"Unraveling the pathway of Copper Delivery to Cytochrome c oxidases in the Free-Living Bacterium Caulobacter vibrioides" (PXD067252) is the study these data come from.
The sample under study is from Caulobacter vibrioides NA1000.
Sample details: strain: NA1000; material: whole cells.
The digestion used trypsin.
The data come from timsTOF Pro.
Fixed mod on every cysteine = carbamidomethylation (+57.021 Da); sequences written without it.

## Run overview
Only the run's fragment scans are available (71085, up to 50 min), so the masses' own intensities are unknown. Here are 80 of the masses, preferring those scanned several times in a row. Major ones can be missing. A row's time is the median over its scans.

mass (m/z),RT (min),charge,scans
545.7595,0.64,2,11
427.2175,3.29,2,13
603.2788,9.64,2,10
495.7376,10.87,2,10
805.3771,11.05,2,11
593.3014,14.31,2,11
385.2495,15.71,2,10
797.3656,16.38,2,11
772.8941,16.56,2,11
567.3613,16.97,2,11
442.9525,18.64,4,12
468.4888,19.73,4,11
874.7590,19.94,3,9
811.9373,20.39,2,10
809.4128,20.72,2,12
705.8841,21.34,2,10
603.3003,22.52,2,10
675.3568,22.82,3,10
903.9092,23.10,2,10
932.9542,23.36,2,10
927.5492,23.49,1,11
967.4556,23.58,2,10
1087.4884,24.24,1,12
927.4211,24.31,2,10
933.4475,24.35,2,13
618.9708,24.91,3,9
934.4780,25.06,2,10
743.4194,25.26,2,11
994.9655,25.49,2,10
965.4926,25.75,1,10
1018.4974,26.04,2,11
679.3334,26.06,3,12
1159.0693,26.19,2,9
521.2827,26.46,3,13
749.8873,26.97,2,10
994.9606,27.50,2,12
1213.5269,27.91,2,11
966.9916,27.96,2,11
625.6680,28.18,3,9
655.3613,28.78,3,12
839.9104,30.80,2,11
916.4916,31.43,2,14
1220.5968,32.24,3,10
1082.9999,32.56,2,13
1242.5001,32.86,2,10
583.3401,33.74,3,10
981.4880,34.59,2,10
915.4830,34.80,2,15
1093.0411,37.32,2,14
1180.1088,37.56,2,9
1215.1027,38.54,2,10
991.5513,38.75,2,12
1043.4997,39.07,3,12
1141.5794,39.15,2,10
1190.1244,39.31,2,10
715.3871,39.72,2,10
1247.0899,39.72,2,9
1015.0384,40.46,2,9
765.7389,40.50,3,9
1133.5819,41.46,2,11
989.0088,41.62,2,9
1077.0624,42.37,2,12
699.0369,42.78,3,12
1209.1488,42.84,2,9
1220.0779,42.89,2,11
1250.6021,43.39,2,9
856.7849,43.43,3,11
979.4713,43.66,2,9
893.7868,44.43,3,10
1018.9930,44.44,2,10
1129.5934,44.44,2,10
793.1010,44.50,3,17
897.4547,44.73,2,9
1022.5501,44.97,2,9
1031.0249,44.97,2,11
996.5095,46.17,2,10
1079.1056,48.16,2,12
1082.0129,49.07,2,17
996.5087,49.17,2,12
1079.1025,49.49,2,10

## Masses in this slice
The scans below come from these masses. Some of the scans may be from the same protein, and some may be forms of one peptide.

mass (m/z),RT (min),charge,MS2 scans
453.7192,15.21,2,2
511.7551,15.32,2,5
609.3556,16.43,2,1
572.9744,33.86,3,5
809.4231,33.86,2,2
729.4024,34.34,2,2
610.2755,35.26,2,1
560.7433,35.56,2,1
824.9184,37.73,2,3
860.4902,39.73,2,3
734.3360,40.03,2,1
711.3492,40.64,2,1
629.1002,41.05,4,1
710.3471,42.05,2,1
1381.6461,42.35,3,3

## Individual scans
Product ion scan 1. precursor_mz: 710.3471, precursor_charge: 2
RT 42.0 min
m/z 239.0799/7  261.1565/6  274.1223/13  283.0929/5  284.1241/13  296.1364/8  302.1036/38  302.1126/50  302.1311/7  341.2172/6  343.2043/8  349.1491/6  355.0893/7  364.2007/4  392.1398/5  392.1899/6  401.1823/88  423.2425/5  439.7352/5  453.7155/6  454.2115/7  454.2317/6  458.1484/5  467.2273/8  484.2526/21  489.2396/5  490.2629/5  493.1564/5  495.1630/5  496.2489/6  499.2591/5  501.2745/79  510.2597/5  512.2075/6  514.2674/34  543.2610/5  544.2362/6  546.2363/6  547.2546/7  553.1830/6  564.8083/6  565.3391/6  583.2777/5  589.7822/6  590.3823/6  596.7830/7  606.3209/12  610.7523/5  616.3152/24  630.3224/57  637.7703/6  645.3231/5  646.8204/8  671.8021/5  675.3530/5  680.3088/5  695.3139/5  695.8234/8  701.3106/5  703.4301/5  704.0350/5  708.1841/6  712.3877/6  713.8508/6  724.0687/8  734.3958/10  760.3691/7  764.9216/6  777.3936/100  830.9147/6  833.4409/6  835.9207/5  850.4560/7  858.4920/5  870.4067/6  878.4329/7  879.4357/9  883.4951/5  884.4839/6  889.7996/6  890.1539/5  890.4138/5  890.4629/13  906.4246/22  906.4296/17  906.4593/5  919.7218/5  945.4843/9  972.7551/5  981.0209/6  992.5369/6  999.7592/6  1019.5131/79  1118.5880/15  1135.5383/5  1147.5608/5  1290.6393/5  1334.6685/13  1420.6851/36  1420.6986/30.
Annotated peaks: 501.2745 y5+, 630.3224 y6+ +E, 777.3936 y7+ +F, 906.4296 y8+ +E, 453.7155 y8++, 1019.5131 y9+ +L, 510.2597 y9++, 1118.5880 y10+ +V, 302.1126 b2+ +DW, 401.1823 b3+ +V, 514.2674 b4+ +L, 484.2526 y5-NH3+, 760.3691 y7-NH3+, 496.2489 b4-H2O+, 274.1223 a2+
Putative peptide: DWVLEFEPASAR
Reliability: secure, 99%

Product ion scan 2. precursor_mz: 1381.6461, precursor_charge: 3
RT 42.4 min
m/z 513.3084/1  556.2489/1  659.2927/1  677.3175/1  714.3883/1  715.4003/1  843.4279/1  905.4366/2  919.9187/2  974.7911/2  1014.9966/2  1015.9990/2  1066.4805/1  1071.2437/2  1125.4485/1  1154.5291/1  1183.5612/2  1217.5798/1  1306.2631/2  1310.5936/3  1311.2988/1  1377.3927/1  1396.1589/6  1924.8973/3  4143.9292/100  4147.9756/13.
Annotated peaks: 513.3084 y4+, 714.3883 y6+ +NS, 843.4279 y7+ +E, 905.4366 y15++, 1924.8973 y16+ +N[Deamidated], 1183.5612 y20++, 1396.1589 y24++, 1066.4805 b9+, 556.2489 b5-H2O+
Putative peptide: NVCTVTIDYSQAPEQAQELAN[Deamidated]GLHDWATWENSPQLR
Reliability: uncertain, 60%

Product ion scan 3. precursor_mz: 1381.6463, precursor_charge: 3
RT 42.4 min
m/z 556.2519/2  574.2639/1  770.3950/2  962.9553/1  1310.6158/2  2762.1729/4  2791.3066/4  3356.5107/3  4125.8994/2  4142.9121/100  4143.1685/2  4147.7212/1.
Annotated peaks: 962.9553 y16++, 2791.3066 y24+, 574.2639 b5+, 556.2519 b5-H2O+, 770.3950 b7-H2O+, 4142.9121 precursor+
Putative peptide: NVCTVTIDYSQAPEQAQELAN[Deamidated]GLHDWATWENSPQLR
Reliability: uncertain, 40%
Other possibilities: NVCTVTIDYSQAPEQAQELANGLHDWATWEN[Deamidated]SPQLR (outside chance, 10%)
Too few site-determining ions to place the modification firmly.

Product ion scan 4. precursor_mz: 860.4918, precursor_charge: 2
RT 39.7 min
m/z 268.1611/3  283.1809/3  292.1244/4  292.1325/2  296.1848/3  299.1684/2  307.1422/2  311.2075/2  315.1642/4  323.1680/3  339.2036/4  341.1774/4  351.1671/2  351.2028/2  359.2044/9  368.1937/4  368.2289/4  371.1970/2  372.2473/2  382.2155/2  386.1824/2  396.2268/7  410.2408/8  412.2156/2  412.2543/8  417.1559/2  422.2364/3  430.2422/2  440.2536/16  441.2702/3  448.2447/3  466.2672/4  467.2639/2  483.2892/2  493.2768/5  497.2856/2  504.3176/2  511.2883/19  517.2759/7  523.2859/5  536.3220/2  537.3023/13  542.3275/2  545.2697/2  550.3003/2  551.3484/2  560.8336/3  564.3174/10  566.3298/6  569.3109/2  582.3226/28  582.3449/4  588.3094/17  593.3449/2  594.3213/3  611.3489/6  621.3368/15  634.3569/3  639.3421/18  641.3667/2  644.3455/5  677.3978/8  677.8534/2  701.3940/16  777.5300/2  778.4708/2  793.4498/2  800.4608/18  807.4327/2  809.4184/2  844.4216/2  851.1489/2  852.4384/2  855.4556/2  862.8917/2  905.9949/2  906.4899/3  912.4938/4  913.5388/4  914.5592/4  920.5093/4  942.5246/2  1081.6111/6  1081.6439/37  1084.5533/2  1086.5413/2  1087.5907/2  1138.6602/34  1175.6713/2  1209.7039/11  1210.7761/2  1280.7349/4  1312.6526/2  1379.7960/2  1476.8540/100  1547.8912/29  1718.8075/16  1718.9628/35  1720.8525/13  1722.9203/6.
Annotated peaks: 359.2044 y3+ +SPR, 430.2422 y4+ +A, 517.2759 y5+ +S, 588.3094 y6+ +A, 701.3940 y7+ +L, 800.4608 y8+ +V, 913.5388 y9+ +L, 1081.6439 y11+ +PA, 1138.6602 y12+ +G, 1209.7039 y13+ +A, 1280.7349 y14+ +A, 1379.7960 y15+ +V, 1476.8540 y16+ +P, 1547.8912 y17+ +A, 341.1774 b4+, 440.2536 b5+ +V, 511.2883 b6+ +A, 582.3226 b7+ +A, 639.3421 b8+ +G, 807.4327 b10+ +PA, 920.5093 b11+ +L, 560.8336 y12-H2O++, 323.1680 b4-H2O+, 422.2364 b5-H2O+, 493.2768 b6-H2O+, 564.3174 b7-H2O+, 621.3368 b8-H2O+, 412.2543 a5+, 483.2892 a6+, 611.3489 a8+, 339.2036 internal AAPV, 396.2268 internal PVAAG
Putative peptide: TAAPVAAGPALVLASASPR
Reliability: secure, 99%

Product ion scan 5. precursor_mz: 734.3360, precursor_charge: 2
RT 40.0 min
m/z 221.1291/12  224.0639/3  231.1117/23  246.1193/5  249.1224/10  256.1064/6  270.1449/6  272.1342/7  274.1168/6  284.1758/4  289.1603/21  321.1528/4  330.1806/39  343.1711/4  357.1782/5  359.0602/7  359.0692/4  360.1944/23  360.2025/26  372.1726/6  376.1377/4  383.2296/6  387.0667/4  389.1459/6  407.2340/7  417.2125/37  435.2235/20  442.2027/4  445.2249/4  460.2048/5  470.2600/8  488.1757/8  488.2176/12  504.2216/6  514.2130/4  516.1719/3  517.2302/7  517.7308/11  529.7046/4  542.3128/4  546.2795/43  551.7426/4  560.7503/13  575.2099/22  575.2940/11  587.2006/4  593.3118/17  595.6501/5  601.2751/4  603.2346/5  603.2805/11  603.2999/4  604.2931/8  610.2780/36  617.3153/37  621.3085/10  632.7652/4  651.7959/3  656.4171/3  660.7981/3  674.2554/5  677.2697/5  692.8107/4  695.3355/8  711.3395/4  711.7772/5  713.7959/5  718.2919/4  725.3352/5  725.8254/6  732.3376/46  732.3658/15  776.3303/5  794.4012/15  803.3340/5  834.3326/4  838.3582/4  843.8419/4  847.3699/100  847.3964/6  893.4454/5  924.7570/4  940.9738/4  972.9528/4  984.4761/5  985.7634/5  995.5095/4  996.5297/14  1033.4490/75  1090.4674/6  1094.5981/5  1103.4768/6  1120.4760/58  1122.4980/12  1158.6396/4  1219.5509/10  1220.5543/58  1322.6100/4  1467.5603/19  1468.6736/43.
Annotated peaks: 289.1603 y3+ +GGR, 360.2025 y4+ +A, 546.2795 y5+ +W, 617.3153 y6+ +A, 732.3376 y7+ +D, 847.3699 y8+ +D, 1033.4490 y9+ +W, 517.2302 y9++, 1120.4760 y10+ +S, 560.7503 y10++, 1219.5509 y11+ +V, 610.2780 y11++, 660.7981 y12++ +T, 249.1224 b2+ +FT, 435.2235 b4+ +VS, 621.3085 b5+ +W, 272.1342 y3-NH3+, 343.1711 y4-NH3+, 551.7426 y10-H2O++, 601.2751 y11-H2O++, 651.7959 y12-H2O++, 231.1117 b2-H2O+, 330.1806 b3-H2O+, 417.2125 b4-H2O+, 603.2999 b5-H2O+, 1090.4674 b9-H2O+, 221.1291 a2+, 593.3118 a5+, 725.3352 precursor-H2O++, 725.8254 precursor-NH3++, 256.1064 internal SW-H2O, 274.1168 internal SW, 389.1459 internal SWD, 488.1757 internal WDDA, 488.2176 internal VSWD
Putative peptide: FTVSWDDAWAGGR
Reliability: secure, 99%

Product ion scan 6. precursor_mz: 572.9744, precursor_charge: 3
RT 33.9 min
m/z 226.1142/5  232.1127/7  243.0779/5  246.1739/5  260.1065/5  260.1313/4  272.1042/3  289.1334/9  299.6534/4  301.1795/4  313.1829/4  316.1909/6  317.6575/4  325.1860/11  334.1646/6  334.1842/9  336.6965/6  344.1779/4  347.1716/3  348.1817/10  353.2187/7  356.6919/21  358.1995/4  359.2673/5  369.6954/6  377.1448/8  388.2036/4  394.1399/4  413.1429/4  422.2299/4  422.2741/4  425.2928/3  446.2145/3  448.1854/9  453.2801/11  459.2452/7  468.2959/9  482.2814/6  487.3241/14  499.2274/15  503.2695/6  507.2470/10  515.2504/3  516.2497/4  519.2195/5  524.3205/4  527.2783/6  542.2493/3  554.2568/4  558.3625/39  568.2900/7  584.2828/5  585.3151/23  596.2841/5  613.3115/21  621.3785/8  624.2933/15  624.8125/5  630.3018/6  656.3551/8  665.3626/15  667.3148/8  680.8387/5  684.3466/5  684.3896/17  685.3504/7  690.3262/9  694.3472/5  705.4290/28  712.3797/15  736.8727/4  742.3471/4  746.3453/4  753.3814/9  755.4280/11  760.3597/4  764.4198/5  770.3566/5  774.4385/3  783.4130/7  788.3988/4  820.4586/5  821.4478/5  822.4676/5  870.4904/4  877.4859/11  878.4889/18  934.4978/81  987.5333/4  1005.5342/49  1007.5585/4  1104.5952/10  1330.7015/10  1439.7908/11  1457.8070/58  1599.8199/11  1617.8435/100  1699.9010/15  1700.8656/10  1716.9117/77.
Annotated peaks: 359.2673 y3+ +LVK, 487.3241 y4+ +Q, 558.3625 y5+ +A, 705.4290 y6+ +F, 353.2187 y6++, 820.4586 y7+ +D, 877.4859 y8+ +G, 934.4978 y9+ +G, 1005.5342 y10+ +A, 503.2695 y10++, 1104.5952 y11+ +V, 665.3626 y13++ +PQ, 1457.8070 y14+ +K, 1617.8435 y15+ +C, 260.1065 b2+ +VC, 388.2036 b3+ +K, 613.3115 b5+ +PQ, 712.3797 b6+ +V, 356.6919 b6++, 783.4130 b7+ +A, 459.2452 y9-NH3++, 987.5333 y10-H2O+, 656.3551 y13-H2O++, 1439.7908 y14-H2O+, 1599.8199 y15-H2O+, 596.2841 b5-NH3+, 348.1817 b6-NH3++, 232.1127 a2+, 585.3151 a5+, 684.3896 a6+, 755.4280 a7+, 1716.9117 precursor+, 289.1334 internal CK, 325.1860 internal PQV, 347.1716 internal FAQ, 377.1448 internal GGDF, 453.2801 internal KPQV
Putative peptide: VCKPQVAGGDFAQLVK
Reliability: secure, 99%

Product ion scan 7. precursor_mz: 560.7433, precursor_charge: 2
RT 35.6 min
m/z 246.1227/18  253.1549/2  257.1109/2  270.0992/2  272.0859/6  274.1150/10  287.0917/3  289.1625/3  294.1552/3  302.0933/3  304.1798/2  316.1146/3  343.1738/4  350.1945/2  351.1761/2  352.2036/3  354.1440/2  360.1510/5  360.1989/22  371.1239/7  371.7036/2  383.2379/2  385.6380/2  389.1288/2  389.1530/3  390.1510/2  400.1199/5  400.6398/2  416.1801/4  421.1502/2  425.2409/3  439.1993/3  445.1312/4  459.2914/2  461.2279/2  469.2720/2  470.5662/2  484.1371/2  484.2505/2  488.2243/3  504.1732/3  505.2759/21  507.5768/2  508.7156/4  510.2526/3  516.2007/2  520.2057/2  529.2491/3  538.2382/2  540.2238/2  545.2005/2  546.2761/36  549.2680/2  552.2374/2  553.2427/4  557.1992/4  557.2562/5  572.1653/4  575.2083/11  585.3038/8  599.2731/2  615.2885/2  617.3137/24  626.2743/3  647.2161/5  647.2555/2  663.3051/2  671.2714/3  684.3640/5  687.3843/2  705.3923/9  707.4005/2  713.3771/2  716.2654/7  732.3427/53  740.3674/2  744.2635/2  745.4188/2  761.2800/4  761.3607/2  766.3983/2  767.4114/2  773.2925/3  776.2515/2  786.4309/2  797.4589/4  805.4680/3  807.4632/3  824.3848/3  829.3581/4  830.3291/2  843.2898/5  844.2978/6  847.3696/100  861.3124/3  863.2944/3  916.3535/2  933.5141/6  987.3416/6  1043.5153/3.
Against scan 5, the neutral mass is about 347.19 Da lighter. Shared peaks include scan 5's y3+, y4+, y5+, y6+, y7+ and y8+. Shifted by that mass: scan 5's b5+ to 274.1150 (b2+ here).
Annotated peaks: 289.1625 y3+ +GGR, 360.1989 y4+ +A, 546.2761 y5+ +W, 617.3137 y6+ +A, 732.3427 y7+ +D, 847.3696 y8+ +D, 274.1150 b2+ +SW, 504.1732 b4+ +DD, 575.2083 b5+ +A, 761.2800 b6+ +W, 343.1738 y4-NH3+, 529.2491 y5-NH3+, 829.3581 y8-H2O+, 830.3291 y8-NH3+, 508.7156 y9-NH3++, 557.1992 b5-H2O+, 246.1227 a2+, 552.2374 precursor-NH3++
Putative peptide: SWDDAWAGGR
Reliability: secure, 99%

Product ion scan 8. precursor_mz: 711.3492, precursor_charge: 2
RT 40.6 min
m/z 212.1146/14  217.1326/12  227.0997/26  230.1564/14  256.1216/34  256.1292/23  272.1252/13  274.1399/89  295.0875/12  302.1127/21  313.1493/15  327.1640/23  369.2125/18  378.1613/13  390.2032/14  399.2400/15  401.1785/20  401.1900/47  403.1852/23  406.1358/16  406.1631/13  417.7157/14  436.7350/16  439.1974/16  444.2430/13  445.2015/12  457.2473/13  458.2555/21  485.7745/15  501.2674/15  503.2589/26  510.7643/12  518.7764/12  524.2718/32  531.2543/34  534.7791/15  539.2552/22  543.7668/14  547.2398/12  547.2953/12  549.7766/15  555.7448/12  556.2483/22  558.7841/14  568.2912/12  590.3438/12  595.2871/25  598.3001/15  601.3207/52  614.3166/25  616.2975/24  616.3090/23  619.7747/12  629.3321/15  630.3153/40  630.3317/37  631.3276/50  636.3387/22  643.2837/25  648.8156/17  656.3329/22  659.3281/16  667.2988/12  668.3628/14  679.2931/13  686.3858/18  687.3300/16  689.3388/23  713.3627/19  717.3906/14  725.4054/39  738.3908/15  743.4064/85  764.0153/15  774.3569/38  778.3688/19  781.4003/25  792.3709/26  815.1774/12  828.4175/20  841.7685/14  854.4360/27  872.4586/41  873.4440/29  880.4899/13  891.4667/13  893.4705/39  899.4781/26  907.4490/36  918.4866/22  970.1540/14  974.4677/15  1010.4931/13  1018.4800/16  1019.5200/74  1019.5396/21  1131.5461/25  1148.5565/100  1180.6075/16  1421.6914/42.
Annotated peaks: 274.1399 y3+ +PAS, 403.1852 y4+ +E, 679.2931 y6+ +EF, 792.3709 y7+ +L, 531.2543 b4+, 630.3317 b5+ +V, 743.4064 b6+ +L, 872.4586 b7+ +E, 436.7350 b7++, 1019.5200 b8+ +F, 1148.5565 b9+ +E, 256.1292 y3-H2O+, 774.3569 y7-H2O+, 873.4440 y8-H2O+, 327.1640 b3-H2O+, 725.4054 b6-H2O+, 854.4360 b7-H2O+, 501.2674 b8-H2O++, 1131.5461 b9-NH3+, 614.3166 b10-H2O++, 503.2589 a4+, 1421.6914 precursor+, 390.2032 internal LEF, 399.2400 internal WVL, 406.1631 internal EFE
Putative peptide: TKDWVLEFEPAS
Reliability: secure, 99%

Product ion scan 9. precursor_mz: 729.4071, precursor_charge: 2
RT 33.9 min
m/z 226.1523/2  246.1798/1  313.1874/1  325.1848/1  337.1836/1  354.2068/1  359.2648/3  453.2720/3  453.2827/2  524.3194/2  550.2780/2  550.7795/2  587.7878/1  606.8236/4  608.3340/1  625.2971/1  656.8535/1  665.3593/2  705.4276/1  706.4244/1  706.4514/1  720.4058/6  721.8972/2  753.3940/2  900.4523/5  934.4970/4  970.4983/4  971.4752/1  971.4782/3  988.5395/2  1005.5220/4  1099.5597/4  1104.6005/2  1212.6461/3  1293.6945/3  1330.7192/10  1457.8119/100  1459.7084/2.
Relative to scan 6, this peptide measures about 259.10 Da lighter. Recurring here: scan 6's y3+, y6+, y9+, y10+, y11+ and y13++. Shifted by that mass: scan 6's b5+ to 354.2068 (b3+ here), b6+ to 453.2827 (b4+ here), b7+ to 524.3194 (b5+ here).
Annotated peaks: 246.1798 y2+ +VK, 359.2648 y3+ +L, 705.4276 y6+ +FAQ, 934.4970 y9+ +GGD, 1005.5220 y10+ +A, 1104.6005 y11+ +V, 665.3593 y13++ +PQ, 226.1523 b2+ +KP, 354.2068 b3+ +Q, 453.2827 b4+ +V, 524.3194 b5+ +A, 753.3940 b8+ +GGD, 900.4523 b9+ +F, 971.4782 b10+ +A, 1099.5597 b11+ +Q, 550.2780 b11++, 1212.6461 b12+ +L, 606.8236 b12++, 608.3340 y12-NH3++, 656.8535 y13-NH3++, 337.1836 b3-NH3+, 1293.6945 b13-H2O+, 720.4058 precursor-H2O++, 1457.8119 precursor+, 313.1874 internal AQL, 325.1848 internal PQV
Putative peptide: KPQVAGGDFAQLVK
Reliability: secure, 99%

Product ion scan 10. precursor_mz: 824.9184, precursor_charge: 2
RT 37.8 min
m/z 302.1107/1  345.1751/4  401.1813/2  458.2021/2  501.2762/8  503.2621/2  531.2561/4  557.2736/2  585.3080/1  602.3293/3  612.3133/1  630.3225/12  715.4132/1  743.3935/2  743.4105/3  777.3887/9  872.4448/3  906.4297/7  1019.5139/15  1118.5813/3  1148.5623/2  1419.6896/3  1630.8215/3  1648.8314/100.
Relative to scan 8, the neutral mass is about 227.14 Da heavier. Shared peaks include that scan's b4+, b5+, b6+, b7+, b8+ and b9+. Moved by the same mass: that scan's y3+ to 501.2762 (y5+ here), y6+ to 906.4297 (y8+ here).
Annotated peaks: 501.2762 y5+, 777.3887 y7+ +FE, 906.4297 y8+ +E, 1118.5813 y10+ +VL, 1419.6896 y12+ +DW, 345.1751 b3+ +TKD, 531.2561 b4+ +W, 630.3225 b5+ +V, 743.4105 b6+ +L, 872.4448 b7+ +E, 1019.5139 b8+ +F, 1148.5623 b9+ +E, 612.3133 b5-H2O+, 503.2621 a4+, 602.3293 a5+, 715.4132 a6+, 1648.8314 precursor+, 401.1813 internal DWV
Putative peptide: TKDWVLEFEPASAR
Reliability: secure, 99%

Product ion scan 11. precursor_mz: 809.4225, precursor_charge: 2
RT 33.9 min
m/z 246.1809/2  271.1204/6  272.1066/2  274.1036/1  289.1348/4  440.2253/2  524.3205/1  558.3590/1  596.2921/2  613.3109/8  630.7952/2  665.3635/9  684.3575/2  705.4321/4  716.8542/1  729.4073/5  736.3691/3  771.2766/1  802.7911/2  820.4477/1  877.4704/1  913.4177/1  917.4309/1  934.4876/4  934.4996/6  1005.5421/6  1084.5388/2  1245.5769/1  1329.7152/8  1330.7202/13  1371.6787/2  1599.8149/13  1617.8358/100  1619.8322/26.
Against scan 6, this peptide measures about 99.07 Da lighter. Shared peaks include scan 6's y5+, y6+, y7+, y8+, y9+, y10+ and y13++. Shifted by that mass: that scan's b3+ to 289.1348 (b2+ here), b6+ to 613.3109 (b5+ here), b7+ to 684.3575 (b6+ here).
Annotated peaks: 246.1809 y2+ +VK, 558.3590 y5+ +AQL, 705.4321 y6+ +F, 820.4477 y7+ +D, 877.4704 y8+ +G, 934.4996 y9+ +G, 1005.5421 y10+ +A, 1329.7152 y13+ +PQV, 665.3635 y13++, 729.4073 y14++ +K, 289.1348 b2+ +CK, 613.3109 b5+ +PQV, 684.3575 b6+ +A, 913.4177 b9+ +GGD, 736.3691 b14++, 271.1204 b2-H2O+, 272.1066 b2-NH3+, 596.2921 b5-NH3+, 1617.8358 precursor+
Putative peptide: CKPQVAGGDFAQLVK
Reliability: secure, 99%

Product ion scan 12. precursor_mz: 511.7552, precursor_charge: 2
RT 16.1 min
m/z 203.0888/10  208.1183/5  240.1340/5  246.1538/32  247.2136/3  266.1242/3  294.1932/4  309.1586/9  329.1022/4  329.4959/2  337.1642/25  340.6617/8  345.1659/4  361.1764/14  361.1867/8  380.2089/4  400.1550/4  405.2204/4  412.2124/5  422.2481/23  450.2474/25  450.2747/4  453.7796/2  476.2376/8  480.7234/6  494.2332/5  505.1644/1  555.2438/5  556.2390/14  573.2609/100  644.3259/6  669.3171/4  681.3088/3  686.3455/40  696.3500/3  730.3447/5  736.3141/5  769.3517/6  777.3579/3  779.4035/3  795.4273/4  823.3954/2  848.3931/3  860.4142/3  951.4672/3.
Annotated peaks: 246.1538 y2+ +AR, 361.1867 y3+ +D, 573.2609 y5+ +PD, 686.3455 y6+ +L, 823.3954 y7+ +H, 412.2124 y7++, 951.4672 y9+ +GA, 476.2376 y9++, 337.1642 b4+, 450.2474 b5+ +L, 777.3579 b8+ +PDD, 848.3931 b9+ +A, 555.2438 y5-H2O+, 556.2390 y5-NH3+, 669.3171 y6-NH3+, 644.3259 b7-H2O+, 266.1242 internal GAH
Putative peptide: AGAHLPDDAR
Reliability: secure, 99%

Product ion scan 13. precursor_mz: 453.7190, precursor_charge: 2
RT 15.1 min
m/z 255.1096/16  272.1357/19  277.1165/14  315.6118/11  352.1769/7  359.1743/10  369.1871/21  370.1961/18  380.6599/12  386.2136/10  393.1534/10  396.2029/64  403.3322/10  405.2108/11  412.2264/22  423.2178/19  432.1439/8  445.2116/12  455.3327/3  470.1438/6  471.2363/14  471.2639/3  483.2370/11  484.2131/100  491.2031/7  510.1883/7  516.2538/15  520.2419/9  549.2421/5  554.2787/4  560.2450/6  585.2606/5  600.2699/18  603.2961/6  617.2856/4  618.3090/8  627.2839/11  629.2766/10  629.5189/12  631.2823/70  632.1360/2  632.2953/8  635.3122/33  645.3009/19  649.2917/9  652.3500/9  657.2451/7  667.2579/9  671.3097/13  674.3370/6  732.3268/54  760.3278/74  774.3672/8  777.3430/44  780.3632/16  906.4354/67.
Annotated peaks: 423.2178 y3+ +FEK, 635.3122 y5+ +PD, 396.2029 y6++ +R, 272.1357 b2+ +DR, 369.1871 b3+ +P, 484.2131 b4+ +D, 631.2823 b5+ +F, 760.3278 b6+ +E, 380.6599 b6++, 405.2108 y3-H2O+, 520.2419 y4-H2O+, 617.2856 y5-H2O+, 774.3672 y6-NH3+, 255.1096 b2-NH3+, 732.3268 a6+, 445.2116 precursor-NH3++, 906.4354 precursor+, 277.1165 internal FE, 516.2538 internal RPDF
Putative peptide: DRPDFEK
Reliability: secure, 99%

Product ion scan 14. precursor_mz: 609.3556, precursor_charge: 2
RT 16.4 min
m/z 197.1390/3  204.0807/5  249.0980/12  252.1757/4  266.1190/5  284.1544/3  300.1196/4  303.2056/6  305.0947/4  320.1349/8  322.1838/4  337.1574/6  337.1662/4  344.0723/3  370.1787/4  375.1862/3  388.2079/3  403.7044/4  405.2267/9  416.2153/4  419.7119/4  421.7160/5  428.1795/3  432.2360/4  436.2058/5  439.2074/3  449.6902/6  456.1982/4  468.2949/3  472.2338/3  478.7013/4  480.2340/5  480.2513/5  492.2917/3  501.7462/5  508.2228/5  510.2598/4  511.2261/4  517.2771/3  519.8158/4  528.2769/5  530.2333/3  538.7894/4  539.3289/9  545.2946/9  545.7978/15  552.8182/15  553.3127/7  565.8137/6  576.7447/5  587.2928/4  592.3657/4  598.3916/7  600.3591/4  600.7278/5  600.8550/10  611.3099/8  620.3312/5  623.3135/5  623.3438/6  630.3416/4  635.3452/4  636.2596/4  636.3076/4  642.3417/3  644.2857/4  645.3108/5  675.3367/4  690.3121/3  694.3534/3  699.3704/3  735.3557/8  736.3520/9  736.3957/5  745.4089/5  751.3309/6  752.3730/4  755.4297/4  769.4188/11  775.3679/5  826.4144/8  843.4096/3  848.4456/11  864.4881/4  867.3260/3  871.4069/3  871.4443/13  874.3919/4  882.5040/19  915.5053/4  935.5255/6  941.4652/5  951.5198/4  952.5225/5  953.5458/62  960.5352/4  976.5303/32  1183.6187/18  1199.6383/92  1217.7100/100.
Annotated peaks: 303.2056 y3+ +VGK, 620.3312 y6+ +ETS, 735.3557 y7+ +D, 848.4456 y8+ +L, 976.5303 y9+ +K, 552.8182 y10++ +K, 598.3916 b5+, 915.5053 b8+ +ETS, 416.2153 y8-NH3++, 480.2513 y9-NH3++, 600.3591 precursor-H2O++, 600.8550 precursor-NH3++, 1217.7100 precursor+
Putative peptide: LKKLDETSVGK
Reliability: probable, 90%
Probable co-eluting peptide: QHALETAHALK, charge 2, m/z 609.83; its peaks: 337.1662 b3+, 468.2949 y4+, 539.3289 y5+, 769.4188 y7+, 882.5040 y8+, 953.5458 y9+

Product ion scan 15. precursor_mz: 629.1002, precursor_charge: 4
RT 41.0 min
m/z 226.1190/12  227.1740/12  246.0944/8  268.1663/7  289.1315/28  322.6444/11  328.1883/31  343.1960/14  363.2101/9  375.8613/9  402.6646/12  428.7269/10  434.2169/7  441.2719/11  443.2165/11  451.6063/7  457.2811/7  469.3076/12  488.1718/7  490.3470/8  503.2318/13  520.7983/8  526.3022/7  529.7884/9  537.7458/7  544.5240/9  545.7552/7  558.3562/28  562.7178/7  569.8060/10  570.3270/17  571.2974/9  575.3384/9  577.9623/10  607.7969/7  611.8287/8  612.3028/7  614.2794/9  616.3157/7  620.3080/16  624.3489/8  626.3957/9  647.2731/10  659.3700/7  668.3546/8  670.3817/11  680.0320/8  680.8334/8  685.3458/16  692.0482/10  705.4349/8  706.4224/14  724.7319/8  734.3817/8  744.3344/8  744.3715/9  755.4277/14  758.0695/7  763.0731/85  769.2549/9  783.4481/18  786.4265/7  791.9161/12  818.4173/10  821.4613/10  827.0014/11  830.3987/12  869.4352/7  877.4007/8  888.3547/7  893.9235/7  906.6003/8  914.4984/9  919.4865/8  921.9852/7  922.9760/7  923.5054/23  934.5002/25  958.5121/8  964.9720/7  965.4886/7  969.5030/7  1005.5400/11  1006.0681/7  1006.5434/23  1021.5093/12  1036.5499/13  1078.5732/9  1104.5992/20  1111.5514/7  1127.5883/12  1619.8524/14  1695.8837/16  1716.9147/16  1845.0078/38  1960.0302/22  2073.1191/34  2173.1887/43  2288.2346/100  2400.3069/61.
Relative to scan 6, the neutral mass is about 796.47 Da heavier. Recurring here: scan 6's y5+, y6+, y9+, y10+ and y11+.
Annotated peaks: 558.3562 y5+, 705.4349 y6+ +F, 934.5002 y9+ +GGD, 1005.5400 y10+ +A, 1104.5992 y11+ +V, 1716.9147 y16+, 1845.0078 y17+ +K, 1960.0302 y18+ +D, 2073.1191 y19+ +L, 724.7319 y20+++ +V, 763.0731 y21+++ +D, 2400.3069 y22+ +L, 227.1740 b2+ +LL, 441.2719 b4+ +DV, 914.4984 y17-NH3++, 969.5030 b18-H2O++, 328.1883 internal LDV, 343.1960 internal DKV, 443.2165 internal DVLD, 503.2318 internal DKVC
Putative peptide: LLDVLDKVCKPQVAGGDFAQLVK
Reliability: secure, 99%

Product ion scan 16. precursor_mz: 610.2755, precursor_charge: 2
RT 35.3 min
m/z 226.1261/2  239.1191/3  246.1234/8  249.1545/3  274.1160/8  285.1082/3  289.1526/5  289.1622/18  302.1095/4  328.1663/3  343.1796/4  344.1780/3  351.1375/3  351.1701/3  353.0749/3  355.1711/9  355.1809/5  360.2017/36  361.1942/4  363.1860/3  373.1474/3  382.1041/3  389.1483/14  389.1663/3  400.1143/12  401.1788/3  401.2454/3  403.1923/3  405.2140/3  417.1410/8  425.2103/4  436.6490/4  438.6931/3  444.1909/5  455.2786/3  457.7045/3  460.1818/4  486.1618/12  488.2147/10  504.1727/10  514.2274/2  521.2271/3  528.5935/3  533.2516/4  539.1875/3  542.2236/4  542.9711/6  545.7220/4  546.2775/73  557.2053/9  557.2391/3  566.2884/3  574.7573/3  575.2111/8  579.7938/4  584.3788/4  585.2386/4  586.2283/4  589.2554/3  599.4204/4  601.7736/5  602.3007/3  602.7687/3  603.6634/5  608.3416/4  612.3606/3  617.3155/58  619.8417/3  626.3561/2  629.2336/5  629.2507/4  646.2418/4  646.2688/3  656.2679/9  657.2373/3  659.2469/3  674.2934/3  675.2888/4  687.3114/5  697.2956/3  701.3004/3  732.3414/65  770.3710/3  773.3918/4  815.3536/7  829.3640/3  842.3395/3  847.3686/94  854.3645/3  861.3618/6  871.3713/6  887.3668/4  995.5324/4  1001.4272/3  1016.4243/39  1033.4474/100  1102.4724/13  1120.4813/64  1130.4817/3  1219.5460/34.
Relative to scan 7, the neutral mass is about 99.06 Da heavier. Shared peaks include that scan's y3+, y4+, y5+, y6+, y7+ and y8+.
Annotated peaks: 289.1622 y3+ +GGR, 360.2017 y4+ +A, 546.2775 y5+ +W, 617.3155 y6+ +A, 732.3414 y7+ +D, 847.3686 y8+ +D, 1033.4474 y9+ +W, 1120.4813 y10+ +S, 488.2147 b4+, 829.3640 y8-H2O+, 1016.4243 y9-NH3+, 1102.4724 y10-H2O+, 656.2679 b6-H2O+, 842.3395 b7-H2O+, 1219.5460 precursor+, 389.1483 internal SWD, 417.1410 internal WDD, 444.1909 internal DAWA, 504.1727 internal SWDD
Putative peptide: VSWDDAWAGGR
Reliability: secure, 99%

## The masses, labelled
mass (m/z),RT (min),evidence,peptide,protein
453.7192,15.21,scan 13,DRPDFEK,Acetyltransferase (A0A0H3C773)
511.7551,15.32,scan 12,AGAHLPDDAR,Acetyltransferase (A0A0H3C773)
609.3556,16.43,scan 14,LKKLDETSVGK,Uncharacterized protein (A0A0H3CBW5)
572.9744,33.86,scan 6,VCKPQVAGGDFAQLVK,Uncharacterized protein (A0A0H3CBW5)
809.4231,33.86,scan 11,CKPQVAGGDFAQLVK,Uncharacterized protein (A0A0H3CBW5)
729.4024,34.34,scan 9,KPQVAGGDFAQLVK,Uncharacterized protein (A0A0H3CBW5)
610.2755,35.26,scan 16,VSWDDAWAGGR,Uncharacterized protein (A0A0H3CBW5)
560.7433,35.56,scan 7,SWDDAWAGGR,Uncharacterized protein (A0A0H3CBW5)
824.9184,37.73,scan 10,TKDWVLEFEPASAR,"Electron transport complex I subunit, NADH-ubiquinone oxidoreductase (A0A0H3C847)"
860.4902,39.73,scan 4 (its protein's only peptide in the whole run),TAAPVAAGPALVLASASPR,dTTP/UTP pyrophosphatase (A0A0H3CAF3) (rests on one peptide)
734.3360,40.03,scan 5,FTVSWDDAWAGGR,Uncharacterized protein (A0A0H3CBW5)
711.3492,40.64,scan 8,TKDWVLEFEPAS,"Electron transport complex I subunit, NADH-ubiquinone oxidoreductase (A0A0H3C847)"
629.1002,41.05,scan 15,LLDVLDKVCKPQVAGGDFAQLVK,Uncharacterized protein (A0A0H3CBW5)
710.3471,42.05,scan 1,DWVLEFEPASAR,"Electron transport complex I subunit, NADH-ubiquinone oxidoreductase (A0A0H3C847)"
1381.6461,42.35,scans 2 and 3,NVCTVTIDYSQAPEQAQELAN[Deamidated]GLHDWATWENSPQLR (uncertain),"Uncharacterized protein (A0A0H3CBW5), if the peptide is right"

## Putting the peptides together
- Scans 1, 8 and 10: 3 peptides of Electron transport complex I subunit, NADH-ubiquinone oxidoreductase (CCNA_01453, A0A0H3C847). These scans cover residues 20-33 of its 101 residues.
- Scans 5, 6, 7, 9, 11, 14, 15 and 16: 8 peptides of Uncharacterized protein (CCNA_03557, A0A0H3CBW5). These scans cover residues 94-116, 197-209 and 217-227 of its 241 residues. Scans 2 and 3 may belong here too.
- Scans 12 and 13: 2 peptides of Acetyltransferase (CCNA_01053, A0A0H3C773). These scans cover residues 311-317 and 335-344 of its 368 residues.